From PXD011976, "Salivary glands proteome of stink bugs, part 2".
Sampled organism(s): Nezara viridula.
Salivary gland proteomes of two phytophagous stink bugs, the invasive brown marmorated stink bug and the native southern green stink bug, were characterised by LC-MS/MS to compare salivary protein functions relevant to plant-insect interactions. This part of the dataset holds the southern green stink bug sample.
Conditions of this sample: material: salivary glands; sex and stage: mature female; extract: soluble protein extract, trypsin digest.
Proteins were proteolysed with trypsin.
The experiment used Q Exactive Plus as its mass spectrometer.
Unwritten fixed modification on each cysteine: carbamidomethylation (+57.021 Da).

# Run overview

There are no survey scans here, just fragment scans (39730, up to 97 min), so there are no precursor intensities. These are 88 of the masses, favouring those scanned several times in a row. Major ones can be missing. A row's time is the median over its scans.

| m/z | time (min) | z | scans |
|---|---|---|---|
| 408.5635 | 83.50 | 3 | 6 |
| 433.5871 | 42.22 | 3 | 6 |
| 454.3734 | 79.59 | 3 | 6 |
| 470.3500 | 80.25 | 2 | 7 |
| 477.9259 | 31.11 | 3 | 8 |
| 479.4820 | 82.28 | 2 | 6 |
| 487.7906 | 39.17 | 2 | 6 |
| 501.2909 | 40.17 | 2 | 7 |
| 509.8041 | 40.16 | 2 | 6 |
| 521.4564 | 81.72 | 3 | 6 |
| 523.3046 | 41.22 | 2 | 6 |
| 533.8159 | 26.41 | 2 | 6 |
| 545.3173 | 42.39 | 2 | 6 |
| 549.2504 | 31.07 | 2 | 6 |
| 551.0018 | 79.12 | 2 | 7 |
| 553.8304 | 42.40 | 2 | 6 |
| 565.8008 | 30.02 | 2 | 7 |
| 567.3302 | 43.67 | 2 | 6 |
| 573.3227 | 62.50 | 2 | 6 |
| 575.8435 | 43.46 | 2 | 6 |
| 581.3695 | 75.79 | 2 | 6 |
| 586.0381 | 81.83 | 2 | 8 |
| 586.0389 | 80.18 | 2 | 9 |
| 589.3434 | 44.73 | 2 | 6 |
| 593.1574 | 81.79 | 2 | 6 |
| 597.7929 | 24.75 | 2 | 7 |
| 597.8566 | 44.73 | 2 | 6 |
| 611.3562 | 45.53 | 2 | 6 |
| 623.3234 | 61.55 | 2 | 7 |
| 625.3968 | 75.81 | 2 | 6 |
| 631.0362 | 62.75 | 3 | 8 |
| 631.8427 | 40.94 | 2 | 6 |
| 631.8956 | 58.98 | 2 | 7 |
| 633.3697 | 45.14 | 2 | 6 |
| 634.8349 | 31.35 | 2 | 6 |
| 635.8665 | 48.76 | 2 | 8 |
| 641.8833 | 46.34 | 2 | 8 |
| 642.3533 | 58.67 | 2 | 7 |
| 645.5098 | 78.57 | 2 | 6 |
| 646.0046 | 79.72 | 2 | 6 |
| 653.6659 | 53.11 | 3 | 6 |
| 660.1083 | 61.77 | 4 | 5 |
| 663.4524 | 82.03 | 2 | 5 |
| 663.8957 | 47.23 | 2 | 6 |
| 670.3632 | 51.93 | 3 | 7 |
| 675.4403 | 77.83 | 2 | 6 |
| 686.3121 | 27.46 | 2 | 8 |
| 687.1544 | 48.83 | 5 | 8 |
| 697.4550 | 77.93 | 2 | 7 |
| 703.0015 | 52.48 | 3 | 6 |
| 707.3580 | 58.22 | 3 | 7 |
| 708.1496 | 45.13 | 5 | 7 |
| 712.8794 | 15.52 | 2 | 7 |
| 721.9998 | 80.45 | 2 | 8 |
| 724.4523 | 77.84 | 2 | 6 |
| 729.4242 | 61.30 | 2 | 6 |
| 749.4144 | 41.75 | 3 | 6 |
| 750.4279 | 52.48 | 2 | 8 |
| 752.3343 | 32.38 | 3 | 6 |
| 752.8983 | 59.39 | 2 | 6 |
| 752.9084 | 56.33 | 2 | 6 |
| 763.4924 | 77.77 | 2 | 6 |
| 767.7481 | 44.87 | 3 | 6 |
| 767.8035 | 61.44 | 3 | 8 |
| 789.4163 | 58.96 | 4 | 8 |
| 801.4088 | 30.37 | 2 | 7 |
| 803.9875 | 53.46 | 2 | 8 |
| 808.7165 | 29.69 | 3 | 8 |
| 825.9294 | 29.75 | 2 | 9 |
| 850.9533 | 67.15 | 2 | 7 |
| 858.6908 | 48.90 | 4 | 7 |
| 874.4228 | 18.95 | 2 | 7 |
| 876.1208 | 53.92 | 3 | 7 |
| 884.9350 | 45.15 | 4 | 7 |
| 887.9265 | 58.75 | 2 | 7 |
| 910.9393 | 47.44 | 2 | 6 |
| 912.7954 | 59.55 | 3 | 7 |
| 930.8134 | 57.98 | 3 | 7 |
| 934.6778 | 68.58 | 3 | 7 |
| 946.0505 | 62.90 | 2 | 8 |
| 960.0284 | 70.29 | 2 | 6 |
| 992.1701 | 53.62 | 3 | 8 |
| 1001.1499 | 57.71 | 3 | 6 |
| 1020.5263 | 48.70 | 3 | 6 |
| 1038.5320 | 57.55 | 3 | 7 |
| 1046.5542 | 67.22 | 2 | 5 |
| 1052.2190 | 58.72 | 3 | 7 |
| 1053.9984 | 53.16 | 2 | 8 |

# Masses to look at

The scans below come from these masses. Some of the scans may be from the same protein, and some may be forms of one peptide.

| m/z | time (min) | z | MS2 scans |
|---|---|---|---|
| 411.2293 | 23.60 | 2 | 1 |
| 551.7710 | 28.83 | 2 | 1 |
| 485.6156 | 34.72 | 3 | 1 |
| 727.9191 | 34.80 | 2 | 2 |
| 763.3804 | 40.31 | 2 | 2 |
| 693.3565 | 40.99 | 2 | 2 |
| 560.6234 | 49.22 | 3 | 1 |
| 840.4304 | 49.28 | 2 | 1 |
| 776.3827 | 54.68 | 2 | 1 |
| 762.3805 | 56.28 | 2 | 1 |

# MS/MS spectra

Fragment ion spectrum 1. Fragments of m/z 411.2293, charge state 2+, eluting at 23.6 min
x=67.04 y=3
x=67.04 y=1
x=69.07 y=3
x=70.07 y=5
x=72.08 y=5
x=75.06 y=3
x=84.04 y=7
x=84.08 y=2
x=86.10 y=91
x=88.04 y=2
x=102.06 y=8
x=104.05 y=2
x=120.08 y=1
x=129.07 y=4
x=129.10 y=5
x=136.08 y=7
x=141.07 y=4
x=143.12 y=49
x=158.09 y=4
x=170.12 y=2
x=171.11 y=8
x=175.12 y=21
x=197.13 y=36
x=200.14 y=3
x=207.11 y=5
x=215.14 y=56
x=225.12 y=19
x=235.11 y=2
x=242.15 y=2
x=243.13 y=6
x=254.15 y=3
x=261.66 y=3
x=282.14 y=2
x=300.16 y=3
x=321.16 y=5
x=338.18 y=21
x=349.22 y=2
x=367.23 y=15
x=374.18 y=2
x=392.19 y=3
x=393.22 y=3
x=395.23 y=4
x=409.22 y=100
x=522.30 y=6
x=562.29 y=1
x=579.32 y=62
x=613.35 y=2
Marked peaks:
m/z 84.04: immonium E-H2O
m/z 86.10: immonium L/I
m/z 102.06: a1
m/z 136.08: immonium Y
m/z 143.12: int(LG-CO)
m/z 158.09: y1-NH3
m/z 171.11: int(LG)
m/z 175.12: y1
m/z 207.11: int(AY-CO)
m/z 215.14: a2
m/z 225.12: b2-H2O
m/z 235.11: int(AY)
m/z 242.15: int(GIA)
m/z 243.13: b2
m/z 261.66: y4++
m/z 282.14: b3-H2O
m/z 300.16: b3
m/z 321.16: y2-NH3
m/z 338.18: y2
m/z 392.19: y3-NH3
m/z 395.23: b4-H2O
m/z 409.22: y3
m/z 522.30: y4
m/z 562.29: y5-NH3
m/z 579.32: y5
Interpretation: ELGIAYR - very strong

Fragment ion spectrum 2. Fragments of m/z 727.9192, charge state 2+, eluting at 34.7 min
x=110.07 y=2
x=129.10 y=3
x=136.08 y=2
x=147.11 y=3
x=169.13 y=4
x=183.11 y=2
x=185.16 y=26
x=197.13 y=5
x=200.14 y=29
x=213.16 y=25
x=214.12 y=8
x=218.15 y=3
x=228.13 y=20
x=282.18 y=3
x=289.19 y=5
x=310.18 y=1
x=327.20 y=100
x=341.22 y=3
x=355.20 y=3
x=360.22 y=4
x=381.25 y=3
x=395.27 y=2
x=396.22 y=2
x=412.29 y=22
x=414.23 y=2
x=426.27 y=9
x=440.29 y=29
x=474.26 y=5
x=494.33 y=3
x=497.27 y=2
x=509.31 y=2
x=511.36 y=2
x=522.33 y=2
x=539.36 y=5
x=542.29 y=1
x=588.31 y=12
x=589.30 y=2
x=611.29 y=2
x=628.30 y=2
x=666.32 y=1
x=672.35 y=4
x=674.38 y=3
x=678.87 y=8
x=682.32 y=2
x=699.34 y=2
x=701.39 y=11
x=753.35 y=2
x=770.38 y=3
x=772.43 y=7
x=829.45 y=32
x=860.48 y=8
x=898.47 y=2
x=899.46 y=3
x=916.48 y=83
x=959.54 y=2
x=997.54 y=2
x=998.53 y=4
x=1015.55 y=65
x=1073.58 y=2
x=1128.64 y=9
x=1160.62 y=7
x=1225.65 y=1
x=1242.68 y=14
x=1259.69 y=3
Marked peaks:
m/z 129.10: y1-H2O
m/z 147.11: y1
m/z 185.16: a2
m/z 200.14: y2-H2O
m/z 213.16: b2
m/z 214.12: int(VN)
m/z 218.15: y2
m/z 228.13: int(NI)
m/z 289.19: y3
m/z 310.18: b3-NH3
m/z 327.20: b3
m/z 360.22: y4
m/z 412.29: a4
m/z 414.23: int(NIVS)
m/z 426.27: int(VNIV)
m/z 440.29: b4
m/z 474.26: y5
m/z 511.36: a5
m/z 522.33: b5-NH3
m/z 539.36: b5
m/z 588.31: y6
m/z 701.39: y7
m/z 772.43: y8
m/z 829.45: y9
m/z 898.47: y10-H2O
m/z 899.46: y10-NH3
m/z 916.48: y10
m/z 997.54: y11-H2O
m/z 998.53: y11-NH3
m/z 1015.55: y11
m/z 1128.64: y12
m/z 1225.65: y13-NH3
m/z 1242.68: y13
Interpretation: IVNIVSGALNNAAAK - very strong
Likely interfering peptide: VPVSNVSVVDLTAR, charge 2, m/z 728.41; its peaks: b2 197.13, b5 497.27, y6 674.38, y8 860.48, y9 959.54, y11 1160.62, y12 1259.69

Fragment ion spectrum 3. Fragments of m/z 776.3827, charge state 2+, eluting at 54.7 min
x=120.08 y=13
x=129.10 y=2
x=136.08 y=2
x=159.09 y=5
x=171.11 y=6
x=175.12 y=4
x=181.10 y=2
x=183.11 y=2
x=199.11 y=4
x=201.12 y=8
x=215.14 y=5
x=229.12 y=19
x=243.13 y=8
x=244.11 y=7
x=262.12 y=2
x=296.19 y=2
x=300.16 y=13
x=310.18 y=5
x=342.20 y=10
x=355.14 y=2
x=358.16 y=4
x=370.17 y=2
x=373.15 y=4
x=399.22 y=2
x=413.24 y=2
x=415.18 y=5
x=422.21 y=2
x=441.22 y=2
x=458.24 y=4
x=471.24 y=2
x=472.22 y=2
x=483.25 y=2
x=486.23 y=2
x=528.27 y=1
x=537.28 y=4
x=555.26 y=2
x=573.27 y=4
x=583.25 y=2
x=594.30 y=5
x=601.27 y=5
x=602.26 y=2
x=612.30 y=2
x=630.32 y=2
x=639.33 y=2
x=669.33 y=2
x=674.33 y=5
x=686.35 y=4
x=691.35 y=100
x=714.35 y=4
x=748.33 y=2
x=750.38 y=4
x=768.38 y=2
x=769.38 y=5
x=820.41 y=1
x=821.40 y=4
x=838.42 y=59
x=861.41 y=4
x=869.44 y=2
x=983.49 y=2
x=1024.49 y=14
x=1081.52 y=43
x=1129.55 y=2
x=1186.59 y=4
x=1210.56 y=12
Marked peaks:
m/z 120.08: immonium F
m/z 159.09: immonium W
m/z 175.12: y1
m/z 201.12: a2
m/z 215.14: int(LE-CO)
m/z 229.12: b2
m/z 243.13: int(LE)
m/z 244.11: int(GW)
m/z 300.16: int(LEG)
m/z 342.20: b3
m/z 355.14: int(EGW-H2O)
m/z 358.16: int(DLE)
m/z 370.17: int(PGSGA)
m/z 373.15: int(EGW)
m/z 415.18: int(DLEG)
m/z 471.24: b4
m/z 486.23: int(LEGW)
m/z 528.27: b5
m/z 537.28: y5
m/z 594.30: y6
m/z 674.33: y7-NH3
m/z 691.35: y7
m/z 820.41: y8-H2O
m/z 821.40: y8-NH3
m/z 838.42: y8
m/z 861.41: b7
m/z 1024.49: y9
m/z 1081.52: y10
m/z 1210.56: y11
Interpretation: LDLEGWFPGSGAFR - very strong

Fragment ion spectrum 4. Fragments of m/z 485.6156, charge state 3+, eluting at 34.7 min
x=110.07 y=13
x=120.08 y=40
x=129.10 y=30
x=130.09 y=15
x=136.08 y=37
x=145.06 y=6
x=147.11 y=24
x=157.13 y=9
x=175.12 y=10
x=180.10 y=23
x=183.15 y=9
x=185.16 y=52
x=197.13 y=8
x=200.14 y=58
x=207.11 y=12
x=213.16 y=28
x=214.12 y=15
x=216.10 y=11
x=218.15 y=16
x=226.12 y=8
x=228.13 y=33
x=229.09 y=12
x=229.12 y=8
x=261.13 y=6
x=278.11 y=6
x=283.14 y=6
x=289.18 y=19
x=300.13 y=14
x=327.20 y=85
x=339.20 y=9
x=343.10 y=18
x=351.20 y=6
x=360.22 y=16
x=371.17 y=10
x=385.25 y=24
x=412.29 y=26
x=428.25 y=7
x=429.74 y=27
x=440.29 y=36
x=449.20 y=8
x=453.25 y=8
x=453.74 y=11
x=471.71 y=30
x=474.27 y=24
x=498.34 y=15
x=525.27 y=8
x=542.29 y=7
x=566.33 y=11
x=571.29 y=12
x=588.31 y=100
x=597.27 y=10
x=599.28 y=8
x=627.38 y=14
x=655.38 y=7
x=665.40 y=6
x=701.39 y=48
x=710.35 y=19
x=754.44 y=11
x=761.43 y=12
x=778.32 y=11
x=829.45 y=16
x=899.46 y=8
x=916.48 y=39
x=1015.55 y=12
The same neutral mass as scan 2, in a different charge state and at about the same time. Recurring here: that scan's y3, y4, y5, y6, y7, y9, y10 and y11.
Marked peaks:
m/z 129.10: y1-H2O
m/z 130.09: y1-NH3
m/z 145.06: int(SG)
m/z 147.11: y1
m/z 185.16: a2
m/z 200.14: y2-H2O
m/z 213.16: b2
m/z 214.12: int(VN)
m/z 216.10: int(SGA)
m/z 218.15: y2
m/z 228.13: int(NI)
m/z 229.09: int(NN)
m/z 289.18: y3
m/z 300.13: int(NNA)
m/z 327.20: b3
m/z 351.20: y7++
m/z 360.22: y4
m/z 371.17: int(NNAA)
m/z 412.29: a4
m/z 440.29: b4
m/z 474.27: y5
m/z 571.29: y6-NH3
m/z 588.31: y6
m/z 665.40: b7-H2O
m/z 701.39: y7
m/z 754.44: b8
m/z 829.45: y9
m/z 899.46: y10-NH3
m/z 916.48: y10
m/z 1015.55: y11
Interpretation: IVNIVSGALNNAAAK - very strong

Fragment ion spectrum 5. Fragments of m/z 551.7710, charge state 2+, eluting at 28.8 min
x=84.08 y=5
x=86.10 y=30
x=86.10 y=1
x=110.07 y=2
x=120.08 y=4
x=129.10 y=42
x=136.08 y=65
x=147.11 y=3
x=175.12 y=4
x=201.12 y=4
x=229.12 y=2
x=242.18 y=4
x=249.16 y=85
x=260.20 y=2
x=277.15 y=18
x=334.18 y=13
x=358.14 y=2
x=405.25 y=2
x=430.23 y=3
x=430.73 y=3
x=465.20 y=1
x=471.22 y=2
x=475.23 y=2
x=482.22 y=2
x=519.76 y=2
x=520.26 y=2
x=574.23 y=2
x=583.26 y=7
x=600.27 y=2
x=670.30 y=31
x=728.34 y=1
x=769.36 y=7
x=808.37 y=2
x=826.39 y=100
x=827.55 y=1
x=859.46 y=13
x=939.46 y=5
Marked peaks:
m/z 86.10: immonium L/I
m/z 120.08: immonium F
m/z 136.08: immonium Y
m/z 175.12: y1
m/z 249.16: a2
m/z 277.15: b2
m/z 334.18: b3
m/z 482.22: y3
m/z 583.26: y4
m/z 670.30: y5
m/z 769.36: y6
m/z 808.37: y7-H2O
m/z 826.39: y7
m/z 939.46: y8
Interpretation: YIGVSTCFR - very strong

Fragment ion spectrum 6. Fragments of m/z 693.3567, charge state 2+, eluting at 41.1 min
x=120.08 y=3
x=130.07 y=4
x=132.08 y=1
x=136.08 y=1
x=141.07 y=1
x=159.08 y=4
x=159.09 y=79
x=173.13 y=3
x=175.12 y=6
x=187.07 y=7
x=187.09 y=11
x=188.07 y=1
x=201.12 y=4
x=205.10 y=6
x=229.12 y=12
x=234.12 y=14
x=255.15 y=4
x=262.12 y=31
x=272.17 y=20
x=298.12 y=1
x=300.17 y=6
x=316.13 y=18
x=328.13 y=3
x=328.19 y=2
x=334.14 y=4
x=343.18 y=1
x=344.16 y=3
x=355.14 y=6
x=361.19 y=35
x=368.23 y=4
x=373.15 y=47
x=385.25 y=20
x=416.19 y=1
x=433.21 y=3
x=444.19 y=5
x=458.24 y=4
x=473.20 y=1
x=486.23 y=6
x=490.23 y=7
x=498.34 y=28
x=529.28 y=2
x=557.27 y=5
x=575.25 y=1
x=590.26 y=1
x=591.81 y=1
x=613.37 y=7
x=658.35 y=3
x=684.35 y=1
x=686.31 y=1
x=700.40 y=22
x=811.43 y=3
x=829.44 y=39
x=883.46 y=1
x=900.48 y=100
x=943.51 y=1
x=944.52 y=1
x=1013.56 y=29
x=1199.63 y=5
Marked peaks:
m/z 159.08: a2
m/z 159.09: immonium W
m/z 175.12: y1
m/z 187.07: b2
m/z 201.12: int(DL-CO)
m/z 229.12: int(DL)
m/z 272.17: int(WI-CO)
m/z 298.12: int(EW-H2O)
m/z 300.17: int(WI)
m/z 316.13: int(EW)
m/z 355.14: b3-H2O
m/z 368.23: y3-NH3
m/z 373.15: b3
m/z 385.25: y3
m/z 458.24: a4
m/z 486.23: b4
m/z 498.34: y4
m/z 529.28: a5
m/z 557.27: b5
m/z 591.81: y10-NH3++
m/z 613.37: y5
m/z 684.35: precursor-H2O++
m/z 686.31: b6
m/z 700.40: y6
m/z 811.43: y7-H2O
m/z 829.44: y7
m/z 900.48: y8
m/z 1013.56: y9
m/z 1199.63: y10
Interpretation: GEWIAESDLPIR - very strong

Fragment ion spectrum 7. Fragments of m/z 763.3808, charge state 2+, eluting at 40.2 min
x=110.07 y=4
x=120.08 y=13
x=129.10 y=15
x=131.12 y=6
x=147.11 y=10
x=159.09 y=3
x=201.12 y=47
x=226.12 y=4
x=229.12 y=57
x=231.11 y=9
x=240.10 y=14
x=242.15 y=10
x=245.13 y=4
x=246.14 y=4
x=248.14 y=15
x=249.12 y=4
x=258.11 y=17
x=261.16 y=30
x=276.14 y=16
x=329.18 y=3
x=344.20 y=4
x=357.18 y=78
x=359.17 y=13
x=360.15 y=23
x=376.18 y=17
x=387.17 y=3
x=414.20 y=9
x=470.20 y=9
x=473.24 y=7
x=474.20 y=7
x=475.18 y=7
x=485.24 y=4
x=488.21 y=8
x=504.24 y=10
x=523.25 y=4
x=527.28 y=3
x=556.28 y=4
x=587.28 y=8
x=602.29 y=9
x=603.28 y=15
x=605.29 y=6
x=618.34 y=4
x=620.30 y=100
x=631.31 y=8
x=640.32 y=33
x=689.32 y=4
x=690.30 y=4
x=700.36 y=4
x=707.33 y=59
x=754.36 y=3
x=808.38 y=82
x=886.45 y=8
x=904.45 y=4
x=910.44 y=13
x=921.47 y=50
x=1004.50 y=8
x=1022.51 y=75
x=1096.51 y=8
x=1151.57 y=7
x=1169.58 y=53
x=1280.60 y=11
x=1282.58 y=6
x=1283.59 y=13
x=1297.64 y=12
Marked peaks:
m/z 120.08: immonium F
m/z 129.10: y1-H2O
m/z 147.11: y1
m/z 201.12: a2
m/z 229.12: b2
m/z 231.11: int(FT-H2O)
m/z 240.10: int(EQ-H2O)
m/z 245.13: int(PF)
m/z 248.14: int(QF-CO)
m/z 249.12: int(FT)
m/z 258.11: int(EQ)
m/z 261.16: y2
m/z 276.14: int(QF)
m/z 329.18: a3
m/z 357.18: b3
m/z 360.15: int(PFD)
m/z 376.18: y3
m/z 474.20: int(PFDN)
m/z 504.24: b4
m/z 523.25: y4
m/z 587.28: b5-H2O
m/z 602.29: y5-H2O
m/z 603.28: y5-NH3
m/z 605.29: b5
m/z 620.30: y5
m/z 640.32: y11-H2O++
m/z 689.32: y6-H2O
m/z 690.30: y6-NH3
m/z 700.36: b6-H2O
m/z 707.33: y6
m/z 808.38: y7
m/z 904.45: y8-NH3
m/z 921.47: y8
m/z 1004.50: y9-H2O
m/z 1022.51: y9
m/z 1151.57: y10-H2O
m/z 1169.58: y10
m/z 1280.60: y11-NH3
m/z 1297.64: y11
Interpretation: VEQFTLTSPFDNK - very strong

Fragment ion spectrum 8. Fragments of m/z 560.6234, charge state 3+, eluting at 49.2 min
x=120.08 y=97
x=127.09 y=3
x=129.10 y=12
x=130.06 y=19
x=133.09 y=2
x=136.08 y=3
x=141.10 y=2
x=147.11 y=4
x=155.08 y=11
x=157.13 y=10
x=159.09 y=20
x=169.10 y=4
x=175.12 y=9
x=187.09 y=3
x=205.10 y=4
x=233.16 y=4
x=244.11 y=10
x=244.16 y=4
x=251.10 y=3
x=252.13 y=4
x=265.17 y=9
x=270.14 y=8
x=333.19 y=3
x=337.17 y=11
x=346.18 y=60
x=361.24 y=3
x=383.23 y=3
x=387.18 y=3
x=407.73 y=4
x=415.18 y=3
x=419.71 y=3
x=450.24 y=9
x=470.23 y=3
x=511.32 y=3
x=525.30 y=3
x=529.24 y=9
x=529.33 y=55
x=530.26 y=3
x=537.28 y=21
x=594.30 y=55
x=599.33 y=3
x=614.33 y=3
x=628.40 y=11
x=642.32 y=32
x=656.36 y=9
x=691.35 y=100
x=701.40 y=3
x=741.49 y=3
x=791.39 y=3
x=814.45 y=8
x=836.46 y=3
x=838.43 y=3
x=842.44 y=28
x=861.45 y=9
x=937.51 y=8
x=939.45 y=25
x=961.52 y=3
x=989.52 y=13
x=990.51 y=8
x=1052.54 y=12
Against scan 3, the neutral mass is about 128.10 Da heavier. The peaks in common include scan 3's y1, y5, y6, y7 and y8. Shifted by that mass: that scan's b4 to 599.33 (b5 here), b5 to 656.36 (b6 here), b7 to 989.52 (b8 here).
Marked peaks:
m/z 120.08: immonium F
m/z 127.09: int(PG-CO)
m/z 155.08: int(PG)
m/z 159.09: immonium W
m/z 175.12: y1
m/z 244.11: int(GW)
m/z 337.17: y7-H2O++
m/z 346.18: y7++
m/z 415.18: int(DLEG)
m/z 419.71: y8++
m/z 450.24: y4
m/z 537.28: y5
m/z 594.30: y6
m/z 599.33: b5
m/z 656.36: b6
m/z 691.35: y7
m/z 814.45: a7
m/z 838.43: y8
m/z 842.44: b7
m/z 961.52: a8
m/z 989.52: b8
Interpretation: KLDLEGWFPGSGAFR - very strong

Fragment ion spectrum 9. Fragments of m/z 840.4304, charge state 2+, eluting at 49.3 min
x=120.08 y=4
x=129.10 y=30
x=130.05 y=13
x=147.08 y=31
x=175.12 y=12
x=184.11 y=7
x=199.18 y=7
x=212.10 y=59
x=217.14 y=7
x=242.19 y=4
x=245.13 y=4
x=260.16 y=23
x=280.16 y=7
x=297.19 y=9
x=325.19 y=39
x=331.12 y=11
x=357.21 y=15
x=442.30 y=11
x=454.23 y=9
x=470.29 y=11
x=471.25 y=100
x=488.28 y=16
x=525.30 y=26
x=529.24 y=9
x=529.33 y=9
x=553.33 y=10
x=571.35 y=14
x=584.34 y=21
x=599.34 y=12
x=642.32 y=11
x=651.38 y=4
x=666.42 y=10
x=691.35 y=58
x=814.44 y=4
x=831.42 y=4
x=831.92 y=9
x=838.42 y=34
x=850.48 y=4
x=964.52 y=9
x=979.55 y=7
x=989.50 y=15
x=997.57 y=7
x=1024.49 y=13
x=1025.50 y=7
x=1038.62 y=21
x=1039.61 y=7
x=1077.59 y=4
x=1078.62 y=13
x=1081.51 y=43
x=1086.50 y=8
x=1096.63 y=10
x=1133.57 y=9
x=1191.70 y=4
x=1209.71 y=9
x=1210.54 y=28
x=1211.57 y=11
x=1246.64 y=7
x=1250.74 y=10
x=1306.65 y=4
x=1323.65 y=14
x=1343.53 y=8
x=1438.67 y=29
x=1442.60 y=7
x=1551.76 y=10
The same neutral mass as scan 8, at another charge and at about the same time. The peaks in common include that scan's b5, b8, y1, y7 and y8.
Marked peaks:
m/z 120.08: immonium F
m/z 175.12: y1
m/z 242.19: b2
m/z 357.21: b3
m/z 442.30: a4
m/z 470.29: b4
m/z 571.35: a5
m/z 599.34: b5
m/z 691.35: y7
m/z 831.42: precursor-H2O++
m/z 831.92: precursor-NH3++
m/z 838.42: y8
m/z 989.50: b8
m/z 1024.49: y9
m/z 1081.51: y10
m/z 1323.65: y12
m/z 1438.67: y13
m/z 1551.76: y14
Interpretation: KLDLEGWFPGSGAFR - very strong

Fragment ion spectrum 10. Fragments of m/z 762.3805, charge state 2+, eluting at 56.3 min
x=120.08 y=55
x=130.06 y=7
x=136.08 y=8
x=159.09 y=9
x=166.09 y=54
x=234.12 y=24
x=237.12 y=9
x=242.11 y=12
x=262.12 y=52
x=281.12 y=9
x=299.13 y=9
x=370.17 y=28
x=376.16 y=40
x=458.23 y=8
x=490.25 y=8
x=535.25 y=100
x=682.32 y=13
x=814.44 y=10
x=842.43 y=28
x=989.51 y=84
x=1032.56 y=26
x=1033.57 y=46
Compared with scan 9, this peptide measures about 156.10 Da lighter. Recurring here: that scan's b8. Shifted by that mass: scan 9's y7 to 535.25 (y6 here), y8 to 682.32 (y7 here).
Marked peaks:
m/z 120.08: immonium F
m/z 159.09: immonium W
m/z 166.09: y1
m/z 237.12: y2
m/z 242.11: int(PGS)
m/z 299.13: int(PGSG)
m/z 370.17: int(PGSGA)
m/z 535.25: y6
m/z 682.32: y7
m/z 814.44: a7
m/z 842.43: b7
m/z 989.51: b8
Interpretation: KLDLEGWFPGSGAF - strong

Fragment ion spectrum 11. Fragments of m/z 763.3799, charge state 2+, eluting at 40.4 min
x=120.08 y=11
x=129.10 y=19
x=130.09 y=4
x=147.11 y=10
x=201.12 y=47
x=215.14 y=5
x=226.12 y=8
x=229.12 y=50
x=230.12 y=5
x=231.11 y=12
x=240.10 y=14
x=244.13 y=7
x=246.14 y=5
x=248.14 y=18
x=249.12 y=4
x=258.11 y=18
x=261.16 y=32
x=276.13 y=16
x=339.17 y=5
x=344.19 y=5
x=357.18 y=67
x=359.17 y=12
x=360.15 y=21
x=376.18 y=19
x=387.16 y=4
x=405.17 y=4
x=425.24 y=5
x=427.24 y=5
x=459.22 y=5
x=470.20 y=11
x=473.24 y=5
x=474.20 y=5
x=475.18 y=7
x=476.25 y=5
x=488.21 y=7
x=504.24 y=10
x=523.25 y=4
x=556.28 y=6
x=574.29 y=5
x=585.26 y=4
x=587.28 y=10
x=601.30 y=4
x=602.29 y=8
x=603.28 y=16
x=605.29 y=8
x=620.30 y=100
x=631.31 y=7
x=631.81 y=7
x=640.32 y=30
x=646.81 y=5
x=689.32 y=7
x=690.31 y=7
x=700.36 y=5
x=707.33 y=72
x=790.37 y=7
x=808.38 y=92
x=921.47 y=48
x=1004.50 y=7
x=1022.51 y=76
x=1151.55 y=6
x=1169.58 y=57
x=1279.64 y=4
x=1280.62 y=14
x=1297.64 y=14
The same precursor as scan 7 and at about the same time. Shared peaks include that scan's y4, y5, y6, y7, y8, y9, y10 and y11.
Marked peaks:
m/z 120.08: immonium F
m/z 129.10: y1-H2O
m/z 130.09: y1-NH3
m/z 147.11: y1
m/z 201.12: a2
m/z 215.14: int(TL)
m/z 229.12: b2
m/z 231.11: int(FT-H2O)
m/z 240.10: int(EQ-H2O)
m/z 244.13: y2-NH3
m/z 248.14: int(QF-CO)
m/z 249.12: int(FT)
m/z 258.11: int(EQ)
m/z 261.16: y2
m/z 276.13: int(QF)
m/z 339.17: b3-H2O
m/z 357.18: b3
m/z 360.15: int(PFD)
m/z 376.18: y3
m/z 387.16: int(EQF-H2O)
m/z 405.17: int(EQF)
m/z 474.20: int(PFDN)
m/z 476.25: a4
m/z 504.24: b4
m/z 523.25: y4
m/z 587.28: b5-H2O
m/z 602.29: y5-H2O
m/z 603.28: y5-NH3
m/z 605.29: b5
m/z 620.30: y5
m/z 640.32: y11-H2O++
m/z 689.32: y6-H2O
m/z 690.31: y6-NH3
m/z 700.36: b6-H2O
m/z 707.33: y6
m/z 790.37: y7-H2O
m/z 808.38: y7
m/z 921.47: y8
m/z 1004.50: y9-H2O
m/z 1022.51: y9
m/z 1169.58: y10
m/z 1279.64: y11-H2O
m/z 1280.62: y11-NH3
m/z 1297.64: y11
Interpretation: VEQFTLTSPFDNK - very strong

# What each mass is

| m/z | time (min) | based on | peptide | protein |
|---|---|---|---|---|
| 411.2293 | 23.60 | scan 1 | ELGIAYR | serine--tRNA ligase (A0A9P0HH46) |
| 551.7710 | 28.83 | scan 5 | YIGVSTCFR | serine--tRNA ligase (A0A9P0HH46) |
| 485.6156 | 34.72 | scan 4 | IVNIVSGALNNAAAK | serine--tRNA ligase (A0A9P0HH46) |
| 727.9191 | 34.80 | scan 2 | IVNIVSGALNNAAAK | serine--tRNA ligase (A0A9P0HH46) |
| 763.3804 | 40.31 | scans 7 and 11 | VEQFTLTSPFDNK | serine--tRNA ligase (A0A9P0HH46) |
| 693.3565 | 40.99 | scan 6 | GEWIAESDLPIR | serine--tRNA ligase (A0A9P0HH46) |
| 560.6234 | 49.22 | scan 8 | KLDLEGWFPGSGAFR | serine--tRNA ligase (A0A9P0HH46) |
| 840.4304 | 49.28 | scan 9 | KLDLEGWFPGSGAFR | serine--tRNA ligase (A0A9P0HH46) |
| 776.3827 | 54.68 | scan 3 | LDLEGWFPGSGAFR | serine--tRNA ligase (A0A9P0HH46) |
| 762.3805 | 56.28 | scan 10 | KLDLEGWFPGSGAF | serine--tRNA ligase (A0A9P0HH46) |

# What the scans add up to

- Scans 1, 2, 3, 4, 5, 6, 7, 8, 9, 10 and 11: 8 peptides of serine--tRNA ligase (NEZAVI_LOCUS10648, A0A9P0HH46). These scans cover residues 360-380, 402-414 and 432-468 of its 578 residues.